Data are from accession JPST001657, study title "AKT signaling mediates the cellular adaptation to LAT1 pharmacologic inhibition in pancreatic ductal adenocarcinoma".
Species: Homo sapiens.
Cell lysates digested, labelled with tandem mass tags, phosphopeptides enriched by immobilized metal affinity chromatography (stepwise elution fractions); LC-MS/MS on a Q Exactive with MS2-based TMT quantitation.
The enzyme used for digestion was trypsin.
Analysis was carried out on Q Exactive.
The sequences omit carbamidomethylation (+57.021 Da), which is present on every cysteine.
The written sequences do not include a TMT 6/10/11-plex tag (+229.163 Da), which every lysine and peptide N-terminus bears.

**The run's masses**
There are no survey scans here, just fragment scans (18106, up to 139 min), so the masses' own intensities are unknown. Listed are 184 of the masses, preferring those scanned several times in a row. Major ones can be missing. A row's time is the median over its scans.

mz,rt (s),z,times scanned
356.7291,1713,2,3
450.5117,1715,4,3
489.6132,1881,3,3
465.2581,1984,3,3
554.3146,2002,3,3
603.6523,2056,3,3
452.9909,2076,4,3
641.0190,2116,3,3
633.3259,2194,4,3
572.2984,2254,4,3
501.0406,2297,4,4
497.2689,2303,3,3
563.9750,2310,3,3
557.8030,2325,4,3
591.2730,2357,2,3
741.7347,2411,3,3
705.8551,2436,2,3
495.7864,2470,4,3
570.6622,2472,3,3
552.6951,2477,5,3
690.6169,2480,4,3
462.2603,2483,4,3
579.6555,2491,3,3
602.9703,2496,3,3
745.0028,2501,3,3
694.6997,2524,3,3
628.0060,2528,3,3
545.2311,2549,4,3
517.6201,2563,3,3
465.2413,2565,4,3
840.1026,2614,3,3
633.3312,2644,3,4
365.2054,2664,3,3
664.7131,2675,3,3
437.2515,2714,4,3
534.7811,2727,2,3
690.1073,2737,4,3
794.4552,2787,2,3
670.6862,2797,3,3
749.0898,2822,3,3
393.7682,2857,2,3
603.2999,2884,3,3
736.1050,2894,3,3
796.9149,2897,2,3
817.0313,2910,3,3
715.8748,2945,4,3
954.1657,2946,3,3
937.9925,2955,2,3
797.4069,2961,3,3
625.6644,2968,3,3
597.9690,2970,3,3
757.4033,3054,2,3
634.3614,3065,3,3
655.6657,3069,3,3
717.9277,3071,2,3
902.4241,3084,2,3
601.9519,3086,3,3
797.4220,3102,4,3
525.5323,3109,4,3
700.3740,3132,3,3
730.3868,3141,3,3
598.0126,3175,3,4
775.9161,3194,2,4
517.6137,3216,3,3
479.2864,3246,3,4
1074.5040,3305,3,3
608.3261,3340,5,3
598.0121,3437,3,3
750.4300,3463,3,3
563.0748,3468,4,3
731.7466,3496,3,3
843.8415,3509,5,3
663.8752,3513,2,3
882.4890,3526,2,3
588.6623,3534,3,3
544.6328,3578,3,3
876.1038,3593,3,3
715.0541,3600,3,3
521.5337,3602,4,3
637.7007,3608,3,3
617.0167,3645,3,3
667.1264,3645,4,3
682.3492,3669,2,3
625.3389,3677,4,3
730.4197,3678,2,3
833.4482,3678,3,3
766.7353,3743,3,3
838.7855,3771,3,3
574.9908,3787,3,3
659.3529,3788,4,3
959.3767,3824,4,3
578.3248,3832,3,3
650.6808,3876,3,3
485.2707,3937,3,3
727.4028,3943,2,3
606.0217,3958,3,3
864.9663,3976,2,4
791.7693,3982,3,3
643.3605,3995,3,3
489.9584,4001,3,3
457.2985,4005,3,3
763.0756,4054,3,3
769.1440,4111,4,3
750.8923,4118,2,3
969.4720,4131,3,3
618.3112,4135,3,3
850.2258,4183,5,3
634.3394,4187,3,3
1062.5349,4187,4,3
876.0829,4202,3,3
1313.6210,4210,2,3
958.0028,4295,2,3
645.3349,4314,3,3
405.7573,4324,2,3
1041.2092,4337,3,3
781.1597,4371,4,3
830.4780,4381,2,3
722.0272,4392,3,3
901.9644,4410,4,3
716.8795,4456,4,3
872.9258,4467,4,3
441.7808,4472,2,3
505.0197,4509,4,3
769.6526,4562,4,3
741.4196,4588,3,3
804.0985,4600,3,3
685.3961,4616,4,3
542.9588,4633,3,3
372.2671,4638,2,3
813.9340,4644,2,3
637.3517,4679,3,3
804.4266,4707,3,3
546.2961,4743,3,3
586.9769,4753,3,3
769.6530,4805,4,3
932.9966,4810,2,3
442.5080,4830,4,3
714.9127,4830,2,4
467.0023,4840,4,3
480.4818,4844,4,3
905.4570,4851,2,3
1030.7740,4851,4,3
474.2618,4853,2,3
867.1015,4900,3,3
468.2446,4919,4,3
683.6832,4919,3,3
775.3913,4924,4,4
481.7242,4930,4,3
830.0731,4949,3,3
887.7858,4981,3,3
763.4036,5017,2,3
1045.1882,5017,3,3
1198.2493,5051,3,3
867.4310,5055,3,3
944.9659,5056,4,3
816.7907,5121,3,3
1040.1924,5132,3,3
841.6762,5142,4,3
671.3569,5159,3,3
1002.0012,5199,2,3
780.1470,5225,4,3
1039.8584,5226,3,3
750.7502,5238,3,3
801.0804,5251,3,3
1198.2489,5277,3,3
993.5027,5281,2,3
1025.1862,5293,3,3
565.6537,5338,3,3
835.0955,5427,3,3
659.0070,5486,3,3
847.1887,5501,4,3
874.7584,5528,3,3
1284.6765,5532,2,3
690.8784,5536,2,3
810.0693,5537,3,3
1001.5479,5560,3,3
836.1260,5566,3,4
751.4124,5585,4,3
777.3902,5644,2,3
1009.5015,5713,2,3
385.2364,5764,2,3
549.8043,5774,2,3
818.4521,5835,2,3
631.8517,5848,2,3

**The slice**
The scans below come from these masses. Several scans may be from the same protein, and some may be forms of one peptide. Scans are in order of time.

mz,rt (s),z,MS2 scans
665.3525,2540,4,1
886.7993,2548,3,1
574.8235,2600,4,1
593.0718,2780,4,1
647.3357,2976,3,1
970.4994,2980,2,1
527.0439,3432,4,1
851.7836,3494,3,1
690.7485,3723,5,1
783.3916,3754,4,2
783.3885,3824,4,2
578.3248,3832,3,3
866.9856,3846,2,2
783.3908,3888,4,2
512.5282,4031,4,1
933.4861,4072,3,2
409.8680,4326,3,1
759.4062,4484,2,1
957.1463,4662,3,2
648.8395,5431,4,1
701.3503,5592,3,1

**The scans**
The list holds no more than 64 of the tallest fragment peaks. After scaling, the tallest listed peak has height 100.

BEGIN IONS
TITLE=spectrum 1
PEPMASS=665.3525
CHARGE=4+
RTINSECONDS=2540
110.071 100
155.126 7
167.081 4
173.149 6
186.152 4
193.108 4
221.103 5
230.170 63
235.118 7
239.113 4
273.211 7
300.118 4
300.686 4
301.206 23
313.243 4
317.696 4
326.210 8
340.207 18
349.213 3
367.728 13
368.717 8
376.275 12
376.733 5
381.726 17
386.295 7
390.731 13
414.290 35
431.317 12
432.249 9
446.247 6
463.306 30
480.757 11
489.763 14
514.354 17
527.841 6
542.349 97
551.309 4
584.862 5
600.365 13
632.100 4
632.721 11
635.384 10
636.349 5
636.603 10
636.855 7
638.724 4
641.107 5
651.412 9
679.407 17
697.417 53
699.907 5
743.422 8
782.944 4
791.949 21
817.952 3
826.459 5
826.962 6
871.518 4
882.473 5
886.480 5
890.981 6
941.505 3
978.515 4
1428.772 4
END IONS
Fragment annotation: 110.071 Imm-H | 221.103 internal HT-H2O | 230.170 intact tag | 235.118 internal PH | 239.113 internal HT | 273.211 a1 | 300.686 y3²⁺ | 301.206 b1 | 340.207 b4²⁺ | 349.213 y4²⁺ | 376.275 y1 | 381.726 b5-H2O²⁺ | 386.295 a2 | 390.731 b5²⁺ | 414.290 b2 | 446.247 b6-H2O²⁺ | 463.306 y2 | 489.763 b7-H3PO4²⁺ | 514.354 a3 | 527.841 y5²⁺ | 542.349 b3 | 584.862 y6²⁺ | 600.365 y3 | 635.384 y7²⁺ | 651.412 a4 | 679.407 b4 | 697.417 y4 | 699.907 y8²⁺ | 743.422 y9²⁺ | 782.944 y10-H2O²⁺ | 791.949 y10²⁺ | 826.459 y11-H3PO4²⁺ | 826.962 y11-H3PO4²⁺+i | 886.480 internal PSETNK | 890.981 y12-H3PO4²⁺ | 941.505 y13-H3PO4²⁺ | 978.515 b7-H3PO4
Putative peptide: ALQHTES[+79.9663]PSETNKPHSK
Chance of being right: 95%
Other contenders: none
Source protein: E3 ubiquitin-protein ligase TRIP12 (TRIP12, Q14669)

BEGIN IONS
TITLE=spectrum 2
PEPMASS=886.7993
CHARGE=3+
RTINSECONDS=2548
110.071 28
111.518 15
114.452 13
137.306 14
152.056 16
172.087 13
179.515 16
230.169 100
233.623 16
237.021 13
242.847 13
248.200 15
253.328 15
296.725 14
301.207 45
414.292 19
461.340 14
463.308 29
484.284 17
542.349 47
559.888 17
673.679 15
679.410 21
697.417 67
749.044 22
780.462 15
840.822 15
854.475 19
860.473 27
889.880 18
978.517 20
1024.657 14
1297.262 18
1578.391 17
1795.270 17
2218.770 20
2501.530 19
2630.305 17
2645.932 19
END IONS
Same neutral mass as scan 1, in a different charge state and at about the same time. The peaks in common include that scan's b1, b2, b3, b4, y2 and y4.
Fragment annotation: 110.071 Imm-H | 230.169 intact tag | 301.207 b1 | 414.292 b2 | 463.308 y2 | 542.349 b3 | 679.410 b4 | 697.417 y4 | 749.044 y15³⁺ | 780.462 b5 | 978.517 b7-H3PO4
Putative peptide: ALQHTES[+79.9663]PSETNKPHSK
Chance of being right: 75%
Other contenders: ALQHTESPS[+79.9663]ETNKPHSK, probability 10%; ALQHTESPSET[+79.9663]NKPHSK, probability 10%
These differ only in where the modification sits.
Source protein: E3 ubiquitin-protein ligase TRIP12 (TRIP12, Q14669)

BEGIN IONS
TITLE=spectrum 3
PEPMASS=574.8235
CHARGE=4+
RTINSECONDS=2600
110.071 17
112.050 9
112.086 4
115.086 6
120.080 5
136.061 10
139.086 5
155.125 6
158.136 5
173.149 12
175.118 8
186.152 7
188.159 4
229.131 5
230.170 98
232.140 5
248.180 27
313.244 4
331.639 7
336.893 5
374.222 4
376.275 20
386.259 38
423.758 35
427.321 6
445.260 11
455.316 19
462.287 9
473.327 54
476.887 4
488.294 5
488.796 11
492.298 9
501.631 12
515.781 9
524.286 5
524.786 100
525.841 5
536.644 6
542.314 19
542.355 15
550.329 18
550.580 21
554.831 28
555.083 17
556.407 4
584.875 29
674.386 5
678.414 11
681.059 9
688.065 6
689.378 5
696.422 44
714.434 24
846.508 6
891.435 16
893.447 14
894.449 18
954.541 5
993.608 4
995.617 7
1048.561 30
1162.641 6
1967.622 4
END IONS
Fragment annotation: 230.170 intact tag | 376.275 y1 | 423.758 b4²⁺ | 455.316 y2-H2O | 473.327 y2 | 501.631 b8³⁺ | 515.781 b6-H2O²⁺ | 524.786 b6²⁺ | 542.355 y3-H3PO4 | 550.329 parent-H3PO4⁴⁺ | 550.580 parent-H3PO4⁴⁺+i | 696.422 y5-H3PO4 | 846.508 b4 | 1048.561 b6
Putative peptide: SKGDSDPKPGS[+79.9663]PK
Chance of being right: 85%
Other contenders: SKGDS[+79.9663]DPKPGSPK, probability 15%
These differ only in where the modification sits.
Source protein: PHD finger protein 20 (PHF20, Q9BVI0)

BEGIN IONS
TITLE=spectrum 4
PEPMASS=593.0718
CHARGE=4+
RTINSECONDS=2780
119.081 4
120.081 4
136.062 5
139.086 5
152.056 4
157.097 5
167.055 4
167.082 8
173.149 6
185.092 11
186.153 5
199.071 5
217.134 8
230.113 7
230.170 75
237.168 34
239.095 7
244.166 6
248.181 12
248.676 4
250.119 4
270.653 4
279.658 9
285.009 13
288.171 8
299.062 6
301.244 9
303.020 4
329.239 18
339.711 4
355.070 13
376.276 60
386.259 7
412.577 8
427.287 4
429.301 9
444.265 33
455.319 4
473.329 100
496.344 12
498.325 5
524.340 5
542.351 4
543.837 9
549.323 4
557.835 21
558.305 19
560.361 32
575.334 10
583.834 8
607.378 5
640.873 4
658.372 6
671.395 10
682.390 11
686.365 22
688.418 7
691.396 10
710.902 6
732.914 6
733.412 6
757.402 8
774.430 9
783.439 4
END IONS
Fragment annotation: 157.097 internal SP-CO | 167.082 internal SP-H2O | 185.092 internal SP | 230.113 internal TQ | 230.170 intact tag | 237.168 y2²⁺ | 301.244 a1 | 329.239 b1 | 376.276 y1 | 429.301 internal AK | 444.265 b2 | 455.319 y2-H2O | 473.329 y2 | 542.351 y3-H2O | 549.323 b6-NH3²⁺ | 557.835 b6²⁺ | 558.305 b3 | 560.361 y3 | 640.873 b8-H3PO4²⁺ | 658.372 a4 | 671.395 y4-NH3 | 686.365 b4 | 688.418 y4 | 691.396 b9-H3PO4²⁺ | 757.402 b5
Putative peptide: VDNQAKS[+79.9663]PTTTQSPK
Chance of being right: 90%
Other contenders: VDNQAKSPT[+79.9663]TTQSPK, probability 5%
These differ only in where the modification sits.
Source protein: E3 ubiquitin-protein ligase TRIP12 (TRIP12, Q14669)

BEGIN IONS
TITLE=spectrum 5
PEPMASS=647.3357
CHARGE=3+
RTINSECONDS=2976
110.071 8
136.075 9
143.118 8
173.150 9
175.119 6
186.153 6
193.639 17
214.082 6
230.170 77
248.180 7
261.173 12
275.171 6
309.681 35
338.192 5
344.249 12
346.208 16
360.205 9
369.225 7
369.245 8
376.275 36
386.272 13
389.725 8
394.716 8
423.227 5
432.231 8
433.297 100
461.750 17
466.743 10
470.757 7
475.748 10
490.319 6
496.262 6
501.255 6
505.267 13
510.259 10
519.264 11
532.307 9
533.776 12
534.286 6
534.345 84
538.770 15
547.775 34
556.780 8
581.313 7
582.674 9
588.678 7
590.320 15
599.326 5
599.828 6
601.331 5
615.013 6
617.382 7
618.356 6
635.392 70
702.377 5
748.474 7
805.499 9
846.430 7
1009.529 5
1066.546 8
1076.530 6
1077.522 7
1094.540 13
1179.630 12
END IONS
Fragment annotation: 136.075 Imm-Y | 193.639 b1²⁺ | 230.170 intact tag | 275.171 b2²⁺ | 309.681 b3-H3PO4²⁺ | 360.205 b4-H3PO4²⁺ | 376.275 y1 | 386.272 b1 | 432.231 b6-H3PO4²⁺ | 433.297 y2 | 475.748 b7-H3PO4²⁺ | 519.264 b8-H3PO4²⁺ | 532.307 b2-NH3 | 534.345 y3 | 547.775 b9-H3PO4²⁺ | 617.382 y4-H2O | 618.356 b3-H3PO4 | 635.392 y4 | 748.474 y5 | 805.499 y6 | 1094.540 b9-H3PO4
Putative peptide: RYS[+79.9663]TSGSSGLTTGK
Chance of being right: 95%
Other contenders: none
Source protein: MICOS complex subunit MIC60 (IMMT, Q16891)

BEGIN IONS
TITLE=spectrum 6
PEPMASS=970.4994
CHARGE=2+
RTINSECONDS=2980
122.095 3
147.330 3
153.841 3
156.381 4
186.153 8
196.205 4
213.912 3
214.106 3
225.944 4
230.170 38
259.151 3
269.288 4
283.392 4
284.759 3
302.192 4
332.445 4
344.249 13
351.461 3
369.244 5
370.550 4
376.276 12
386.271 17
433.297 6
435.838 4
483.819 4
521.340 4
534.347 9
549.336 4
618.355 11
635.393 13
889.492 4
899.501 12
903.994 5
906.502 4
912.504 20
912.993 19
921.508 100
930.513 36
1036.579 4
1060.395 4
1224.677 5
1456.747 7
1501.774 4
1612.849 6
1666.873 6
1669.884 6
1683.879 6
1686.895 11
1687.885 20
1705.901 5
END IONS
Same neutral mass as scan 5, at another charge and at about the same time. Shared peaks include that scan's b1, y1, y2, y3 and y4.
Fragment annotation: 230.170 intact tag | 376.276 y1 | 386.271 b1 | 433.297 y2 | 521.340 a2 | 534.347 y3 | 549.336 b2 | 618.355 b3-H3PO4 | 635.393 y4 | 921.508 parent-H3PO4²⁺ | 1036.579 y9 | 1224.677 y11 | 1456.747 y13-H3PO4
Putative peptide: RYS[+79.9663]TSGSSGLTTGK
Chance of being right: 85%
Other contenders: RYSTS[+79.9663]GSSGLTTGK, probability 5%
These differ only in where the modification sits.
Source protein: MICOS complex subunit MIC60 (IMMT, Q16891)

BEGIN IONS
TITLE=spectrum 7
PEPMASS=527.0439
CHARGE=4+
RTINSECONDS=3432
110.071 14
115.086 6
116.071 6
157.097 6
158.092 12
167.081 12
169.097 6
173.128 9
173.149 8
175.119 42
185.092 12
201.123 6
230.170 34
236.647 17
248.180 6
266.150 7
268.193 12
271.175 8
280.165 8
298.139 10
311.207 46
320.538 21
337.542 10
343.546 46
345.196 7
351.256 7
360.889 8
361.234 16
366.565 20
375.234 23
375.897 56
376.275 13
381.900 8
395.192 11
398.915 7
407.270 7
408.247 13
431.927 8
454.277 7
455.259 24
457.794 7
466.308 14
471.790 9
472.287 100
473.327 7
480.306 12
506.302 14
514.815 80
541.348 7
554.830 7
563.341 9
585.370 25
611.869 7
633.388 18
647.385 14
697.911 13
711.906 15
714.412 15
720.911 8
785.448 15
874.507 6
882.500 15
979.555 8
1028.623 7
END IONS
Fragment annotation: 157.097 internal PS-CO | 158.092 y1-NH3 | 167.081 internal PS-H2O | 169.097 internal PA | 173.128 internal SL-CO | 175.119 y1 | 185.092 internal PS | 201.123 internal SL | 230.170 intact tag | 236.647 y4²⁺ | 266.150 internal PPA | 271.175 y2-NH3 | 298.139 internal PAE | 320.538 b4³⁺ | 375.234 y3 | 395.192 internal PPAE | 407.270 b3-NH3²⁺ | 454.277 y4-H2O | 455.259 y4-NH3 | 471.790 b4-NH3²⁺ | 472.287 y4 | 480.306 b4²⁺ | 514.815 b5-H3PO4²⁺ | 563.341 b6-H3PO4²⁺ | 585.370 y5 | 611.869 b7-H3PO4²⁺ | 647.385 b8-H3PO4²⁺ | 711.906 b9-H3PO4²⁺ | 714.412 y6 | 785.448 y7 | 882.500 y8 | 979.555 y9 | 1028.623 b5-H3PO4
Putative peptide: KRSES[+79.9663]PPAELPSLR
Chance of being right: 98%
Other contenders: none
Source protein: E3 ubiquitin-protein ligase TRIP12 (TRIP12, Q14669)

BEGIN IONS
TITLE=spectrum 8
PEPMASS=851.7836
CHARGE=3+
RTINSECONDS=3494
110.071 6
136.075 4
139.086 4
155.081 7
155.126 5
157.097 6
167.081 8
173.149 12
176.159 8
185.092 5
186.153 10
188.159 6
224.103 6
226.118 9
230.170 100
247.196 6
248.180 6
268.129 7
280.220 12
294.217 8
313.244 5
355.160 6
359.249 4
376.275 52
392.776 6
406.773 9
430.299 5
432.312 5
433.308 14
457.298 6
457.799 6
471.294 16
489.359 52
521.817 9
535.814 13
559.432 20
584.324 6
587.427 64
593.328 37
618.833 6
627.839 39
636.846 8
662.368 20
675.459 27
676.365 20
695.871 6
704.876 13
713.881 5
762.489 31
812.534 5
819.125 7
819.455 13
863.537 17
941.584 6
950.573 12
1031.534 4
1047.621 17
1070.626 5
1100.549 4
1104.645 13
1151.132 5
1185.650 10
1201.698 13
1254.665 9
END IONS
Fragment annotation: 155.081 internal PG | 157.097 internal PS-CO | 167.081 internal PS-H2O | 185.092 internal PS | 226.118 internal PQ | 230.170 intact tag | 294.217 b1²⁺ | 355.160 internal PQE | 359.249 y1-NH3 | 376.275 y1 | 406.773 b3²⁺ | 471.294 b4²⁺ | 489.359 y2 | 535.814 b5²⁺ | 559.432 a1 | 584.324 b6-H2O²⁺ | 587.427 b1 | 593.328 b6²⁺ | 627.839 b7-H3PO4²⁺ | 675.459 y4 | 676.365 b8-H3PO4²⁺ | 704.876 b9-H3PO4²⁺ | 762.489 y5 | 812.534 b3 | 819.125 parent-H3PO4³⁺ | 819.455 parent-H3PO4³⁺+i | 863.537 y6 | 941.584 b4 | 950.573 y7 | 1047.621 y8 | 1070.626 b5 | 1104.645 y9 | 1185.650 b6 | 1201.698 y10 | 1254.665 b7-H3PO4
Putative peptide: KPQEEDS[+79.9663]PGPSTSSVLK
Chance of being right: 99%
Other contenders: none
Source protein: Selenoprotein S (SELENOS, Q9BQE4)

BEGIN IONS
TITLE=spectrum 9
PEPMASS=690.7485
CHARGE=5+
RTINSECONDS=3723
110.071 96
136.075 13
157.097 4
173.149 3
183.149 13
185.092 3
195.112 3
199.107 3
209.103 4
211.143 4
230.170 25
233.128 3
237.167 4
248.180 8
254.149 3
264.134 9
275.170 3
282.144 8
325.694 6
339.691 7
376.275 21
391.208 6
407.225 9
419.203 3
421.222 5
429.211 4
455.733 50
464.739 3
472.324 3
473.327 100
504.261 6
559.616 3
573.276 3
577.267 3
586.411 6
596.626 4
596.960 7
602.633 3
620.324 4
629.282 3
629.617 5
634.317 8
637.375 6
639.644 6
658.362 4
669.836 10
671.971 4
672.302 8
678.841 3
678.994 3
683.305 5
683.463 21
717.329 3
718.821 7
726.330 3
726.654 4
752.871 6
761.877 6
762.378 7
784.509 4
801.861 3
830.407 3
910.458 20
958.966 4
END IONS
Fragment annotation: 110.071 Imm-H | 136.075 Imm-Y | 157.097 internal PS-CO | 183.149 internal PL-CO | 185.092 internal PS | 195.112 internal PP | 199.107 internal TP | 209.103 internal HA | 211.143 internal PL | 230.170 intact tag | 237.167 y2²⁺ | 264.134 internal PPS-H2O | 275.170 b2²⁺ | 282.144 internal PPS | 339.691 b3²⁺ | 376.275 y1 | 419.203 internal PPSH | 421.222 b4²⁺ | 429.211 internal PPYA | 455.733 b5-H3PO4²⁺ | 473.327 y2 | 504.261 b6-H3PO4²⁺ | 586.411 y3 | 629.282 b13³⁺ | 629.617 b13³⁺+i | 634.317 b8-H3PO4²⁺ | 637.375 y10²⁺ | 669.836 b9-H3PO4²⁺ | 671.971 b14³⁺ | 672.302 b14³⁺+i | 683.305 b8²⁺ | 683.463 y4 | 718.821 b9²⁺ | 726.330 b15³⁺ | 761.877 b11-H3PO4²⁺ | 762.378 b11-H3PO4²⁺+i | 784.509 y5 | 801.861 b11-H2O²⁺ | 830.407 b12-H3PO4²⁺ | 910.458 b5-H3PO4
Putative peptide: YREYS[+79.9663]PPYAPSHQQYPPSHATPLPK
Chance of being right: 99%
Other contenders: none
Source protein: Zinc finger CCCH domain-containing protein 4 (ZC3H4, Q9UPT8)

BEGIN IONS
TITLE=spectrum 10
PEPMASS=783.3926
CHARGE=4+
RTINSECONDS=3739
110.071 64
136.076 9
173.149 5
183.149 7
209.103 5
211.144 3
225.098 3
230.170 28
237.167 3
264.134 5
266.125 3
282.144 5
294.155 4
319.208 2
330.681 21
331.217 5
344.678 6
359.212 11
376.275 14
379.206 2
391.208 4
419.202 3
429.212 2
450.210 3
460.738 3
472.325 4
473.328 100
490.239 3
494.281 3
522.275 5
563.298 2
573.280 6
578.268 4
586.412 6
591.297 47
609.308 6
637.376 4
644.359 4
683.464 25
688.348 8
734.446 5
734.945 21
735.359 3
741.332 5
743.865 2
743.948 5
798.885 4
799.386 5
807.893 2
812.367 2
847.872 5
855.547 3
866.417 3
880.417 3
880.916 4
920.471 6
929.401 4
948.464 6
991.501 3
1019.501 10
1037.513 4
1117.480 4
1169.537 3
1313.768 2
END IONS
Against scan 9, this peptide measures about 319.16 Da lighter. Shared peaks include that scan's y1, y2, y2²⁺, y3, y4 and y10²⁺.
Fragment annotation: 110.071 Imm-H | 136.076 Imm-Y | 183.149 internal PL-CO | 209.103 internal HA | 211.144 internal PL | 225.098 internal SH | 230.170 intact tag | 237.167 y2²⁺ | 264.134 internal PPS-H2O | 266.125 internal HQ | 282.144 internal PPS | 331.217 a1 | 359.212 b1 | 376.275 y1 | 419.202 internal PPSH | 429.212 internal PPYA | 450.210 internal PSHQ | 473.328 y2 | 490.239 internal PPSHA | 494.281 a2 | 522.275 b2 | 578.268 internal PSHQQ | 586.412 y3 | 591.297 b3-H3PO4 | 637.376 y10²⁺ | 683.464 y4 | 688.348 b4-H3PO4 | 741.332 internal PSHQQY | 798.885 b12-H3PO4²⁺ | 799.386 b12-H3PO4²⁺+i | 847.872 b12²⁺ | 855.547 y6 | 880.417 b13-H3PO4²⁺ | 880.916 b13-H3PO4²⁺+i | 929.401 b13²⁺ | 948.464 b6-H3PO4 | 1019.501 b7-H3PO4 | 1117.480 b7
Putative peptide: EYS[+79.9663]PPYAPSHQQYPPSHATPLPK
Chance of being right: 90%
Other contenders: EYSPPYAPS[+79.9663]HQQYPPSHATPLPK, probability 5%
These differ only in where the modification sits.
Source protein: Zinc finger CCCH domain-containing protein 4 (ZC3H4, Q9UPT8)

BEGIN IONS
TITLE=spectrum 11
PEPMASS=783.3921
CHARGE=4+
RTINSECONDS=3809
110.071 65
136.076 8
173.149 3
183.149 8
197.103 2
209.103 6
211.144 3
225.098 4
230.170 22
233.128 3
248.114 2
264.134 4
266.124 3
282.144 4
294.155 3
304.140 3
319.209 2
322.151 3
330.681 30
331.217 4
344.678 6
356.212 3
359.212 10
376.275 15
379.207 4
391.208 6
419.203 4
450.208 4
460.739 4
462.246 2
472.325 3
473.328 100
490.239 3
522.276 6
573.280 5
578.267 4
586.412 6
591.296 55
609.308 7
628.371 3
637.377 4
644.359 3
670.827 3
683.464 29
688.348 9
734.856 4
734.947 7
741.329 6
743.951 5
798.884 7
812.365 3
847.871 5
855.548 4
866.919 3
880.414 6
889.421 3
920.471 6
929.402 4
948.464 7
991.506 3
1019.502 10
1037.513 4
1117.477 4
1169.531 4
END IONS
Same precursor as scan 10. Recurring here: that scan's b12²⁺, b13²⁺, y1, y2, y3, y4, y6 and y10²⁺.
Fragment annotation: 110.071 Imm-H | 136.076 Imm-Y | 183.149 internal PL-CO | 197.103 internal SH-CO | 209.103 internal HA | 211.144 internal PL | 225.098 internal SH | 230.170 intact tag | 264.134 internal PPS-H2O | 266.124 internal HQ | 282.144 internal PPS | 304.140 internal PSH-H2O | 322.151 internal PSH | 331.217 a1 | 359.212 b1 | 376.275 y1 | 419.203 internal PPSH | 450.208 internal PSHQ | 473.328 y2 | 490.239 internal PPSHA | 522.276 b2 | 578.267 internal PSHQQ | 586.412 y3 | 591.296 b3-H3PO4 | 628.371 y10-H2O²⁺ | 637.377 y10²⁺ | 670.827 b10-H3PO4²⁺ | 683.464 y4 | 688.348 b4-H3PO4 | 734.856 b11-H3PO4²⁺ | 741.329 internal PSHQQY | 798.884 b12-H3PO4²⁺ | 847.871 b12²⁺ | 855.548 y6 | 880.414 b13-H3PO4²⁺ | 929.402 b13²⁺ | 948.464 b6-H3PO4 | 1019.502 b7-H3PO4 | 1117.477 b7
Putative peptide: EYS[+79.9663]PPYAPSHQQYPPSHATPLPK
Chance of being right: 90%
Other contenders: EYSPPYAPS[+79.9663]HQQYPPSHATPLPK, probability 5%
These differ only in where the modification sits.
Source protein: Zinc finger CCCH domain-containing protein 4 (ZC3H4, Q9UPT8)

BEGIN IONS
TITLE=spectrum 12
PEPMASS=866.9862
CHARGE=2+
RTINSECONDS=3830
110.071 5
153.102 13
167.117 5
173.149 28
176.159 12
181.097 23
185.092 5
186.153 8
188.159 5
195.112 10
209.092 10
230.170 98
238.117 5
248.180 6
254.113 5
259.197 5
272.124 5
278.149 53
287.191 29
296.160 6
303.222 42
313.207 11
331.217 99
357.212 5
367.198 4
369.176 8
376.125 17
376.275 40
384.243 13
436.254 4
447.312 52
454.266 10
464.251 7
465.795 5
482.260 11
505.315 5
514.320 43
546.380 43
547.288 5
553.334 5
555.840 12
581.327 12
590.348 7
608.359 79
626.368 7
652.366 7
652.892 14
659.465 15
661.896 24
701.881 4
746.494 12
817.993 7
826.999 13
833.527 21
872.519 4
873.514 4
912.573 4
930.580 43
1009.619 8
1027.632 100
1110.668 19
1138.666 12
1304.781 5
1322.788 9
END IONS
Fragment annotation: 167.117 internal PP-CO | 185.092 internal PS | 195.112 internal PP | 230.170 intact tag | 254.113 internal PSS-H2O | 272.124 internal PSS | 303.222 a1 | 331.217 b1 | 369.176 internal PPSS | 376.125 internal PPT[+79.9663] | 376.275 y1 | 447.312 y2 | 465.795 y7²⁺ | 482.260 internal PPSSI | 505.315 y8-H2O²⁺ | 514.320 y8²⁺ | 546.380 y3 | 555.840 y9-H3PO4²⁺ | 581.327 internal PPSSIV | 608.359 b4-H3PO4 | 652.892 y11-H3PO4²⁺ | 659.465 y4 | 701.881 y11²⁺ | 746.494 y5 | 817.993 parent-H3PO4²⁺ | 833.527 y6 | 912.573 y7-H2O | 930.580 y7 | 1009.619 y8-H2O | 1027.632 y8 | 1110.668 y9-H3PO4 | 1304.781 y11-H3PO4
Putative peptide: TPPT[+79.9663]PPSSIVAK
Chance of being right: 99%
Other contenders: none
Source protein: PHD finger protein 12 (PHF12, Q96QT6)

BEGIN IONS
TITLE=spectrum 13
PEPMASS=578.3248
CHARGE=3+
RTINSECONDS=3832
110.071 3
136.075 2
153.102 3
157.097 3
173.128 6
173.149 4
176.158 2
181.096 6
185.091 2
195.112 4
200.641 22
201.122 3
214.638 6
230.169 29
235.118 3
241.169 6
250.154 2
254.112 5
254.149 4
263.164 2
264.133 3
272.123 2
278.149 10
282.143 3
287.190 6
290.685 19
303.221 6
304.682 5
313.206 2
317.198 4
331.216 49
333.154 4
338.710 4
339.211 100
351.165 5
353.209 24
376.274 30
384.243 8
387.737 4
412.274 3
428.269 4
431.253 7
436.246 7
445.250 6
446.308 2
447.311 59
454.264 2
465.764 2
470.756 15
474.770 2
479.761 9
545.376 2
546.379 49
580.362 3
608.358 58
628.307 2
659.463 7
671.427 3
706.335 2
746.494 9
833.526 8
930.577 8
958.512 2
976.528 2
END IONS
Same neutral mass as scan 12, in a different charge state and at about the same time. Shared peaks include scan 12's b1, y1, y2, y3, y4, y5, y6 and y7.
Fragment annotation: 157.097 internal PS-CO | 173.128 internal SI-CO | 185.091 internal PS | 195.112 internal PP | 201.122 internal SI | 230.169 intact tag | 254.112 internal PSS-H2O | 264.133 internal PPS-H2O | 272.123 internal PSS | 282.143 internal PPS | 303.221 a1 | 331.216 b1 | 376.274 y1 | 428.269 b2 | 447.311 y2 | 546.379 y3 | 608.358 b4-H3PO4 | 659.463 y4 | 706.335 b4 | 746.494 y5 | 833.526 y6 | 930.577 y7 | 976.528 b8-H3PO4
Putative peptide: TPPT[+79.9663]PPSSIVAK
Chance of being right: 99%
Other contenders: none
Source protein: PHD finger protein 12 (PHF12, Q96QT6)

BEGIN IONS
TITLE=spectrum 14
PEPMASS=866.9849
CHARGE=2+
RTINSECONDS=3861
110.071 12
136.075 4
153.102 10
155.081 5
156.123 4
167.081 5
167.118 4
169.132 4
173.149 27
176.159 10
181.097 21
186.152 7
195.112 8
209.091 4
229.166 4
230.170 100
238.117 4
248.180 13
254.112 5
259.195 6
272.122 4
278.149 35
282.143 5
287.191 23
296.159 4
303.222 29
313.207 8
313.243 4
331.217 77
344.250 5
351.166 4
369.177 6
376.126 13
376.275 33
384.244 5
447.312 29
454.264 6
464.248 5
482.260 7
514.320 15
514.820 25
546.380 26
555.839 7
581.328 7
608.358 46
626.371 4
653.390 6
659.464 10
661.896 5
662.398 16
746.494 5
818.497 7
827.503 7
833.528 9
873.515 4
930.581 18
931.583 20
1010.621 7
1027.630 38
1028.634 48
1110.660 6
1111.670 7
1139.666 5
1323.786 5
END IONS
The same precursor as scan 12. Shared peaks include that scan's y2, y3, y4, y5, y6, y7, y8 and y8²⁺.
Fragment annotation: 230.170 intact tag | 254.112 internal PSS-H2O | 272.122 internal PSS | 282.143 internal PPS | 303.222 a1 | 331.217 b1 | 369.177 internal PPSS | 376.126 internal PPT[+79.9663] | 376.275 y1 | 447.312 y2 | 482.260 internal PPSSI | 514.320 y8²⁺ | 546.380 y3 | 555.839 y9-H3PO4²⁺ | 581.328 internal PPSSIV | 608.358 b4-H3PO4 | 659.464 y4 | 746.494 y5 | 833.528 y6 | 930.581 y7 | 931.583 y7+i | 1027.630 y8 | 1028.634 y8+i | 1110.660 y9-H3PO4 | 1111.670 y9-H3PO4+i
Putative peptide: TPPT[+79.9663]PPSSIVAK
Chance of being right: 99%
Other contenders: none
Source protein: PHD finger protein 12 (PHF12, Q96QT6)

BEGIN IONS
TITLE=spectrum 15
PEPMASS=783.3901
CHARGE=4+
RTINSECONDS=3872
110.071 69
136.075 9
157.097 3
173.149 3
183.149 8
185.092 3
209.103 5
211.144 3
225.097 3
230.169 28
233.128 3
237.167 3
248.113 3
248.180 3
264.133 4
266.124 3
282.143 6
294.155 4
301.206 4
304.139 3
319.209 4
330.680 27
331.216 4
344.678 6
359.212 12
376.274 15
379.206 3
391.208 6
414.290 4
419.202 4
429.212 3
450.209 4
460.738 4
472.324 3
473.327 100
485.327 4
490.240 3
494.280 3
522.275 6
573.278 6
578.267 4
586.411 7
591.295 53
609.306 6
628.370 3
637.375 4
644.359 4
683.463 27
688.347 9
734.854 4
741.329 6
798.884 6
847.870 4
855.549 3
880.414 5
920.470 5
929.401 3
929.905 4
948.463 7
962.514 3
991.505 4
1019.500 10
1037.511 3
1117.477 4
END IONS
The same precursor as scan 11. Recurring here: scan 11's b12²⁺, b13²⁺, y1, y2, y3, y4, y6 and y10²⁺.
Fragment annotation: 110.071 Imm-H | 136.075 Imm-Y | 157.097 internal PS-CO | 183.149 internal PL-CO | 185.092 internal PS | 209.103 internal HA | 211.144 internal PL | 225.097 internal SH | 230.169 intact tag | 237.167 y2²⁺ | 264.133 internal PPS-H2O | 266.124 internal HQ | 282.143 internal PPS | 331.216 a1 | 359.212 b1 | 376.274 y1 | 419.202 internal PPSH | 429.212 internal PPYA | 450.209 internal PSHQ | 473.327 y2 | 490.240 internal PPSHA | 494.280 a2 | 522.275 b2 | 578.267 internal PSHQQ | 586.411 y3 | 591.295 b3-H3PO4 | 628.370 y10-H2O²⁺ | 637.375 y10²⁺ | 683.463 y4 | 688.347 b4-H3PO4 | 734.854 b11-H3PO4²⁺ | 741.329 internal PSHQQY | 798.884 b12-H3PO4²⁺ | 847.870 b12²⁺ | 855.549 y6 | 880.414 b13-H3PO4²⁺ | 929.401 b13²⁺ | 929.905 b13²⁺+i | 948.463 b6-H3PO4 | 1019.500 b7-H3PO4 | 1117.477 b7
Putative peptide: EYS[+79.9663]PPYAPSHQQYPPSHATPLPK
Chance of being right: 95%
Other contenders: EYSPPYAPS[+79.9663]HQQYPPSHATPLPK, probability 5%
These differ only in where the modification sits.
Source protein: Zinc finger CCCH domain-containing protein 4 (ZC3H4, Q9UPT8)

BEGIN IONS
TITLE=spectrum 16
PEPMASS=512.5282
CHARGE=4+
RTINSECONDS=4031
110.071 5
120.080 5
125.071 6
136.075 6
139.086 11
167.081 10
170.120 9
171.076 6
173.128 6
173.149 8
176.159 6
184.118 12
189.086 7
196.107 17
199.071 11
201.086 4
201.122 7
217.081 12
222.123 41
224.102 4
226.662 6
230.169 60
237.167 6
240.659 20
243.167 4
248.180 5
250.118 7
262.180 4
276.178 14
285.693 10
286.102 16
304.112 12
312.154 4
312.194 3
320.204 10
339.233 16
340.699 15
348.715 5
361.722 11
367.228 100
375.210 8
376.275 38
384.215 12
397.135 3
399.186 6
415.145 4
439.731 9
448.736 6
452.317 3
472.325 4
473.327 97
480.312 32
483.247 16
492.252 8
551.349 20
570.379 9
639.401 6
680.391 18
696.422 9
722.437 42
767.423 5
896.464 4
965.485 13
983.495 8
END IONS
Fragment annotation: 110.071 Imm-H | 173.128 internal SL-CO | 184.118 b1²⁺ | 189.086 internal ES-CO | 199.071 internal ES-H2O | 201.086 internal AE | 201.122 internal SL | 217.081 internal ES | 230.169 intact tag | 237.167 y2²⁺ | 240.659 b2²⁺ | 276.178 b3²⁺ | 285.693 y3²⁺ | 286.102 internal SES-H2O | 304.112 internal SES | 320.204 y4-H3PO4²⁺ | 339.233 a1 | 340.699 b4²⁺ | 367.228 b1 | 375.210 b5-H2O²⁺ | 376.275 y1 | 384.215 b5²⁺ | 439.731 b6-H2O²⁺ | 448.736 b6²⁺ | 452.317 a2 | 473.327 y2 | 480.312 b2 | 483.247 b7-H2O²⁺ | 492.252 b7²⁺ | 551.349 b3 | 570.379 y3 | 639.401 y4-H3PO4 | 680.391 b4 | 767.423 b5 | 896.464 b6 | 965.485 b7-H2O | 983.495 b7
Putative peptide: HLAESESLLTS[+79.9663]PPK
Chance of being right: 98%
Other contenders: none
Source protein: E3 ubiquitin-protein ligase TRIP12 (TRIP12, Q14669)

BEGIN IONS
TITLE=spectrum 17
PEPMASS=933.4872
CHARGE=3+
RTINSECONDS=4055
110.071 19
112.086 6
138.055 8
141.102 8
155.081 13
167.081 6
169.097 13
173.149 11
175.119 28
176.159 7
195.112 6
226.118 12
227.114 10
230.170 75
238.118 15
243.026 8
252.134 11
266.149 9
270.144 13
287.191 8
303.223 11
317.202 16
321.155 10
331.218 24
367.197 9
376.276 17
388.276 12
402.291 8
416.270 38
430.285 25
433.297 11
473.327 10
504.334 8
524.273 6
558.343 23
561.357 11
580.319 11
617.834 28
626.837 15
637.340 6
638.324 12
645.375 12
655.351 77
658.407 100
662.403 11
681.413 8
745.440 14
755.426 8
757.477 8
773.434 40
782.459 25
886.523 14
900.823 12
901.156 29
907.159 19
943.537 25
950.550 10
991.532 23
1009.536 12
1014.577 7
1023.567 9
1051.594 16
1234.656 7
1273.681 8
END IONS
Fragment annotation: 112.086 Imm-R-NH3 | 175.119 y1 | 230.170 intact tag | 252.134 internal GPP | 303.223 a1 | 331.218 b1 | 402.291 a2 | 430.285 b2 | 524.273 internal PPLTD | 558.343 b3 | 617.834 y12-H3PO4²⁺ | 637.340 y6-H2O | 638.324 y6-NH3 | 645.375 b4 | 655.351 y6 | 745.440 a5 | 755.426 b5-H2O | 773.434 b5 | 886.523 b6 | 900.823 parent-H3PO4³⁺ | 901.156 parent-H3PO4³⁺+i | 943.537 b7 | 991.532 y10-H3PO4 | 1023.567 b8-NH3 | 1234.656 y12-H3PO4
Putative peptide: TVQSQIGPPLTDSRPLGS[+79.9663]PPNATR
Chance of being right: 65%
Other contenders: TVQSQIGPPLTDS[+79.9663]RPLGSPPNATR, probability 20%; none of these, probability 15%
These differ only in where the modification sits.
Source protein: PHD finger protein 12 (PHF12, Q96QT6)

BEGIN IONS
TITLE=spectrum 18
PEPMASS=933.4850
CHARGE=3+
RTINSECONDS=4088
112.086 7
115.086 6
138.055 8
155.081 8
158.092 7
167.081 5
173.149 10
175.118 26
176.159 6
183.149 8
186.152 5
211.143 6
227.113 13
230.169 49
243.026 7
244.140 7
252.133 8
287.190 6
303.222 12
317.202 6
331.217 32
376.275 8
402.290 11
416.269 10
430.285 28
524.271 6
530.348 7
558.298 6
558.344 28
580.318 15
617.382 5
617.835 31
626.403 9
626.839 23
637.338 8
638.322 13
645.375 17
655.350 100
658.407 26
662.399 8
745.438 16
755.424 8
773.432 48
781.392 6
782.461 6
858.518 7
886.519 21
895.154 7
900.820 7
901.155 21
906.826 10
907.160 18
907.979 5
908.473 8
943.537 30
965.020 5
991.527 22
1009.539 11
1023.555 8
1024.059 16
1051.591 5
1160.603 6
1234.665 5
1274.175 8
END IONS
Fragment annotation: 112.086 Imm-R-NH3 | 155.081 internal GP | 158.092 y1-NH3 | 175.118 y1 | 183.149 internal PL-CO | 211.143 internal PL | 230.169 intact tag | 244.140 internal SR | 252.133 internal GPP | 303.222 a1 | 331.217 b1 | 402.290 a2 | 430.285 b2 | 524.271 internal PPLTD | 530.348 a3 | 558.298 y5 | 558.344 b3 | 617.382 a4 | 617.835 y12-H3PO4²⁺ | 637.338 y6-H2O | 638.322 y6-NH3 | 645.375 b4 | 655.350 y6 | 745.438 a5 | 755.424 b5-H2O | 773.432 b5 | 781.392 y8-H3PO4 | 858.518 a6 | 886.519 b6 | 900.820 parent-H3PO4³⁺ | 901.155 parent-H3PO4³⁺+i | 907.979 y18-H3PO4²⁺ | 943.537 b7 | 991.527 y10-H3PO4 | 1023.555 b8-NH3 | 1160.603 b20-H2O²⁺ | 1234.665 y12-H3PO4
Putative peptide: TVQSQIGPPLTDSRPLGS[+79.9663]PPNATR
Chance of being right: 95%
Other contenders: none
Source protein: PHD finger protein 12 (PHF12, Q96QT6)

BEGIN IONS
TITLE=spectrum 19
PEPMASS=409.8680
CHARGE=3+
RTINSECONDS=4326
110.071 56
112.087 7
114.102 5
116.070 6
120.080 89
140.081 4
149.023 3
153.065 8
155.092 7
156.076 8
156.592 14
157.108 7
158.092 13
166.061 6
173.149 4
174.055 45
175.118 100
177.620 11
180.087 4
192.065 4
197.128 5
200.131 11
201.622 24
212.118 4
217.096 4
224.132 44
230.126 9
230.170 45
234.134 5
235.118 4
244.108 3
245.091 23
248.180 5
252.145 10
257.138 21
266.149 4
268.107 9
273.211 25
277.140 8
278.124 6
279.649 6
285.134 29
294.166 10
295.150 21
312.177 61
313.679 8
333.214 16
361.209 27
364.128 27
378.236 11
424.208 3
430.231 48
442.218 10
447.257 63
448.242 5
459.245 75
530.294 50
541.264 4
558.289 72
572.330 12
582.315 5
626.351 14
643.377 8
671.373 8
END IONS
Fragment annotation: 110.071 Imm-H | 112.087 Imm-R-NH3 | 120.080 Imm-F | 156.592 y2²⁺ | 157.108 y1-H2O | 158.092 y1-NH3 | 175.118 y1 | 230.126 y3²⁺ | 230.170 intact tag | 234.134 y5³⁺ | 257.138 internal FH-CO | 285.134 internal FH | 294.166 y2-H2O | 295.150 y2-NH3 | 312.177 y2 | 333.214 a1 | 361.209 b1 | 430.231 b2-H3PO4 | 442.218 y3-NH3 | 459.245 y3 | 558.289 b3-H3PO4 | 572.330 y4 | 671.373 b4-H3PO4
Putative peptide: MS[+79.9663]QLFHR
Chance of being right: 99%
Other contenders: none
Source protein: E3 ubiquitin-protein ligase TRIP12 (TRIP12, Q14669)

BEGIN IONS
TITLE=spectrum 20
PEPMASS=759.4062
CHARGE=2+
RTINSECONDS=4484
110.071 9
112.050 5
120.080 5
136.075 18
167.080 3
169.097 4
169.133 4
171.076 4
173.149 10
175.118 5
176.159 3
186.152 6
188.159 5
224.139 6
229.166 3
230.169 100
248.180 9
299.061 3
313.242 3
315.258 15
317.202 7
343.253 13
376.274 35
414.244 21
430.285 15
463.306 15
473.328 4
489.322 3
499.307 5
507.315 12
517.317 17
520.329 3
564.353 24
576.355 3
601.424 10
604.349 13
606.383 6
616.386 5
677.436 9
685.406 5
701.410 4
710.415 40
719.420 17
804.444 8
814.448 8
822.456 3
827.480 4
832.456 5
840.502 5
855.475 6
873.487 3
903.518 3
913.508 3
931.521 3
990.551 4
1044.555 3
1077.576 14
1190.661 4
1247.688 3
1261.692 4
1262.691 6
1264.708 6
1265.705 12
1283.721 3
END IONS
Fragment annotation: 230.169 intact tag | 315.258 a1 | 343.253 b1 | 376.274 y1 | 430.285 b2 | 489.322 a3 | 499.307 b3-H2O | 507.315 y2 | 517.317 b3 | 606.383 y3 | 616.386 b4 | 685.406 b5-H3PO4 | 710.415 parent-H3PO4²⁺ | 804.444 y5-H3PO4 | 814.448 b6-H3PO4 | 903.518 y6-H3PO4 | 913.508 b7-H3PO4 | 990.551 y7-H3PO4 | 1044.555 b8-H3PO4 | 1077.576 y8-H3PO4
Putative peptide: ISSVS[+79.9663]EVMK
Chance of being right: 99%
Other contenders: none
Source protein: MICOS complex subunit MIC60 (IMMT, Q16891)

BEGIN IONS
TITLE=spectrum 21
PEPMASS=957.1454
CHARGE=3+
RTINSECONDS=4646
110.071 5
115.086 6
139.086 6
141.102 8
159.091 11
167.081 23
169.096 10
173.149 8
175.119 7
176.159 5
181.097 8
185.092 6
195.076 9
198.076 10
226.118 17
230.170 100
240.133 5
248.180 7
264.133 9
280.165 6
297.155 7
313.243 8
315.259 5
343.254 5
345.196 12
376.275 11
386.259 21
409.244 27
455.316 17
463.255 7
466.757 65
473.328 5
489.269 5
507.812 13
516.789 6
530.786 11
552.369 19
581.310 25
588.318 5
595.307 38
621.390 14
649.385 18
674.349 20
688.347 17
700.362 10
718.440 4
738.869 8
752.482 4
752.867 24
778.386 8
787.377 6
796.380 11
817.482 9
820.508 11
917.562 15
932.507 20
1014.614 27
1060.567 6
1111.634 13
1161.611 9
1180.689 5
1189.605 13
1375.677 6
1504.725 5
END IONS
Fragment annotation: 159.091 Imm-W | 167.081 internal SP-H2O | 185.092 internal SP | 230.170 intact tag | 345.196 b1 | 409.244 b3²⁺ | 455.316 internal PK | 463.255 y4 | 466.757 b4²⁺ | 507.812 y7²⁺ | 530.786 b5²⁺ | 552.369 internal PPK | 588.318 internal KDD | 595.307 b6²⁺ | 674.349 y10-H2O²⁺ | 688.347 b7²⁺ | 738.869 y11-H2O²⁺ | 752.482 internal PKPTV | 752.867 b8²⁺ | 787.377 b9-H2O²⁺ | 796.380 b9²⁺ | 817.482 b3 | 820.508 y5 | 917.562 y6 | 932.507 b4 | 1014.614 y7 | 1060.567 b5 | 1161.611 a6 | 1180.689 y9-H3PO4 | 1189.605 b6 | 1375.677 b7 | 1504.725 b8
Putative peptide: DKDDQEWESPS[+79.9663]PPKPTVF
Chance of being right: 65%
Other contenders: DKDDQEWES[+79.9663]PSPPKPTVF, probability 35%
These differ only in where the modification sits.
Source protein: Death-associated protein 1 (DAP, P51397)

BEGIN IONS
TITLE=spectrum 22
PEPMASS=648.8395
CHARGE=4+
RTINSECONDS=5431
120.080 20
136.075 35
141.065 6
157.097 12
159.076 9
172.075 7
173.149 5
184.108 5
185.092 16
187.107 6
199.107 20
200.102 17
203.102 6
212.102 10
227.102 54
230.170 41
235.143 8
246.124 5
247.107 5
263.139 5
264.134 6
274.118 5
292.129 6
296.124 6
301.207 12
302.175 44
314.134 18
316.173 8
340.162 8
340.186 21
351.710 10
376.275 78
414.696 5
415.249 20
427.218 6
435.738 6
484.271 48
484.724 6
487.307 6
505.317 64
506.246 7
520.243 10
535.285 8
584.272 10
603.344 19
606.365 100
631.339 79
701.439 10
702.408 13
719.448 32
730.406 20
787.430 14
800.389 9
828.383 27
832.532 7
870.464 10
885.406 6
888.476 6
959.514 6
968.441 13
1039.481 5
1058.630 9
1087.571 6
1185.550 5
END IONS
Fragment annotation: 120.080 Imm-F | 136.075 Imm-Y | 141.065 internal GT-H2O | 157.097 internal VG | 159.076 internal GT | 185.092 internal SP | 187.107 internal VS | 199.107 internal PE-CO | 200.102 internal AQ | 227.102 internal PE | 230.170 intact tag | 235.143 internal YV-CO | 263.139 internal YV | 264.134 internal QY-CO | 292.129 internal QY | 296.124 internal SPE-H2O | 301.207 b1 | 314.134 internal SPE | 340.186 internal PEL | 376.275 y1 | 415.249 b2 | 427.218 internal SPEL | 484.271 b3-H3PO4 | 487.307 y2-H2O | 505.317 y2 | 606.365 y3 | 631.339 b4-H3PO4 | 701.439 y4-H2O | 719.448 y4 | 730.406 b5-H3PO4 | 787.430 b6-H3PO4 | 800.389 a5 | 828.383 b5 | 832.532 y5 | 885.406 b6 | 888.476 b7-H3PO4 | 959.514 b8-H3PO4 | 968.441 b7-H2O | 1039.481 b8-H2O | 1058.630 y7 | 1087.571 b9-H3PO4 | 1185.550 b9
Putative peptide: ANS[+79.9663]FVGTAQYVSPELLTEK
Chance of being right: 99%
Other contenders: none
Source protein: 3-phosphoinositide-dependent protein kinase 1 (PDPK1, O15530) (or a close relative)

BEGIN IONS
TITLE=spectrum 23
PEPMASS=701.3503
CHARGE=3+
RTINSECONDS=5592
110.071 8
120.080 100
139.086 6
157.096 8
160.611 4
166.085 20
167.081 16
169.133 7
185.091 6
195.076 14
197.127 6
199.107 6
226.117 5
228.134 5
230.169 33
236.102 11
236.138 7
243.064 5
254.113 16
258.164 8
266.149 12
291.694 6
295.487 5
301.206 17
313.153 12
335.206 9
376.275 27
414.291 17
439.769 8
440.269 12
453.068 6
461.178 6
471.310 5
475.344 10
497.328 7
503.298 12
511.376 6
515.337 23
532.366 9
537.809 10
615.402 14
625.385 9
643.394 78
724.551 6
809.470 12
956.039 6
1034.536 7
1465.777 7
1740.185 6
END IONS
Fragment annotation: none made
Putative peptide: not identified

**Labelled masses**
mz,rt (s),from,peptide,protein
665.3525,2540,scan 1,ALQHTES[+79.9663]PSETNKPHSK,TRIP12
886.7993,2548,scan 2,ALQHTES[+79.9663]PSETNKPHSK (site uncertain),TRIP12
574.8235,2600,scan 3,SKGDSDPKPGS[+79.9663]PK (site uncertain),PHF20
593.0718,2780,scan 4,VDNQAKS[+79.9663]PTTTQSPK (site uncertain),TRIP12
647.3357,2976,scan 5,RYS[+79.9663]TSGSSGLTTGK,IMMT
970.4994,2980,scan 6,RYS[+79.9663]TSGSSGLTTGK (site uncertain),IMMT
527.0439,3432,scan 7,KRSES[+79.9663]PPAELPSLR,TRIP12
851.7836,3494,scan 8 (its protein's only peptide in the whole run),KPQEEDS[+79.9663]PGPSTSSVLK,SELENOS (rests on one peptide)
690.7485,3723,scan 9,YREYS[+79.9663]PPYAPSHQQYPPSHATPLPK,ZC3H4
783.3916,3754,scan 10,EYS[+79.9663]PPYAPSHQQYPPSHATPLPK (site uncertain),ZC3H4
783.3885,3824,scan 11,EYS[+79.9663]PPYAPSHQQYPPSHATPLPK (site uncertain),ZC3H4
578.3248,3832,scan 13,TPPT[+79.9663]PPSSIVAK,PHF12
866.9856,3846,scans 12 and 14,TPPT[+79.9663]PPSSIVAK,PHF12
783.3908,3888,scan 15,EYS[+79.9663]PPYAPSHQQYPPSHATPLPK (site uncertain),ZC3H4
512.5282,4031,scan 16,HLAESESLLTS[+79.9663]PPK,TRIP12
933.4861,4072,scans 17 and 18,TVQSQIGPPLTDSRPLGS[+79.9663]PPNATR,PHF12
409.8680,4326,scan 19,MS[+79.9663]QLFHR,TRIP12
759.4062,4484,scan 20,ISSVS[+79.9663]EVMK,IMMT
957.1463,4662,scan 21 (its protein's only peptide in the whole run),DKDDQEWESPS[+79.9663]PPKPTVF (site uncertain),DAP (rests on one peptide)
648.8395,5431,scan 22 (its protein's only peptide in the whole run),ANS[+79.9663]FVGTAQYVSPELLTEK,PDPK1 (or a close relative) (rests on one peptide)
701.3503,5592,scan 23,unknown,-

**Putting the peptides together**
- Scans 1, 2, 4, 7, 16 and 19: 5 peptides of E3 ubiquitin-protein ligase TRIP12 (TRIP12, Q14669). These scans cover residues 94-110, 308-321, 423-429, 932-945 and 1024-1038 of its 1992 residues.
- Scans 5, 6 and 20: 2 peptides of MICOS complex subunit MIC60 (IMMT, Q16891). These scans cover residues 32-45 and 111-119 of its 758 residues.
- Scans 9, 10, 11 and 15: 2 peptides of Zinc finger CCCH domain-containing protein 4 (ZC3H4, Q9UPT8). These scans cover residues 155-179 of its 1303 residues.
- Scans 12, 13, 14, 17 and 18: 2 peptides of PHD finger protein 12 (PHF12, Q96QT6). These scans cover residues 645-668 and 877-888 of its 1004 residues.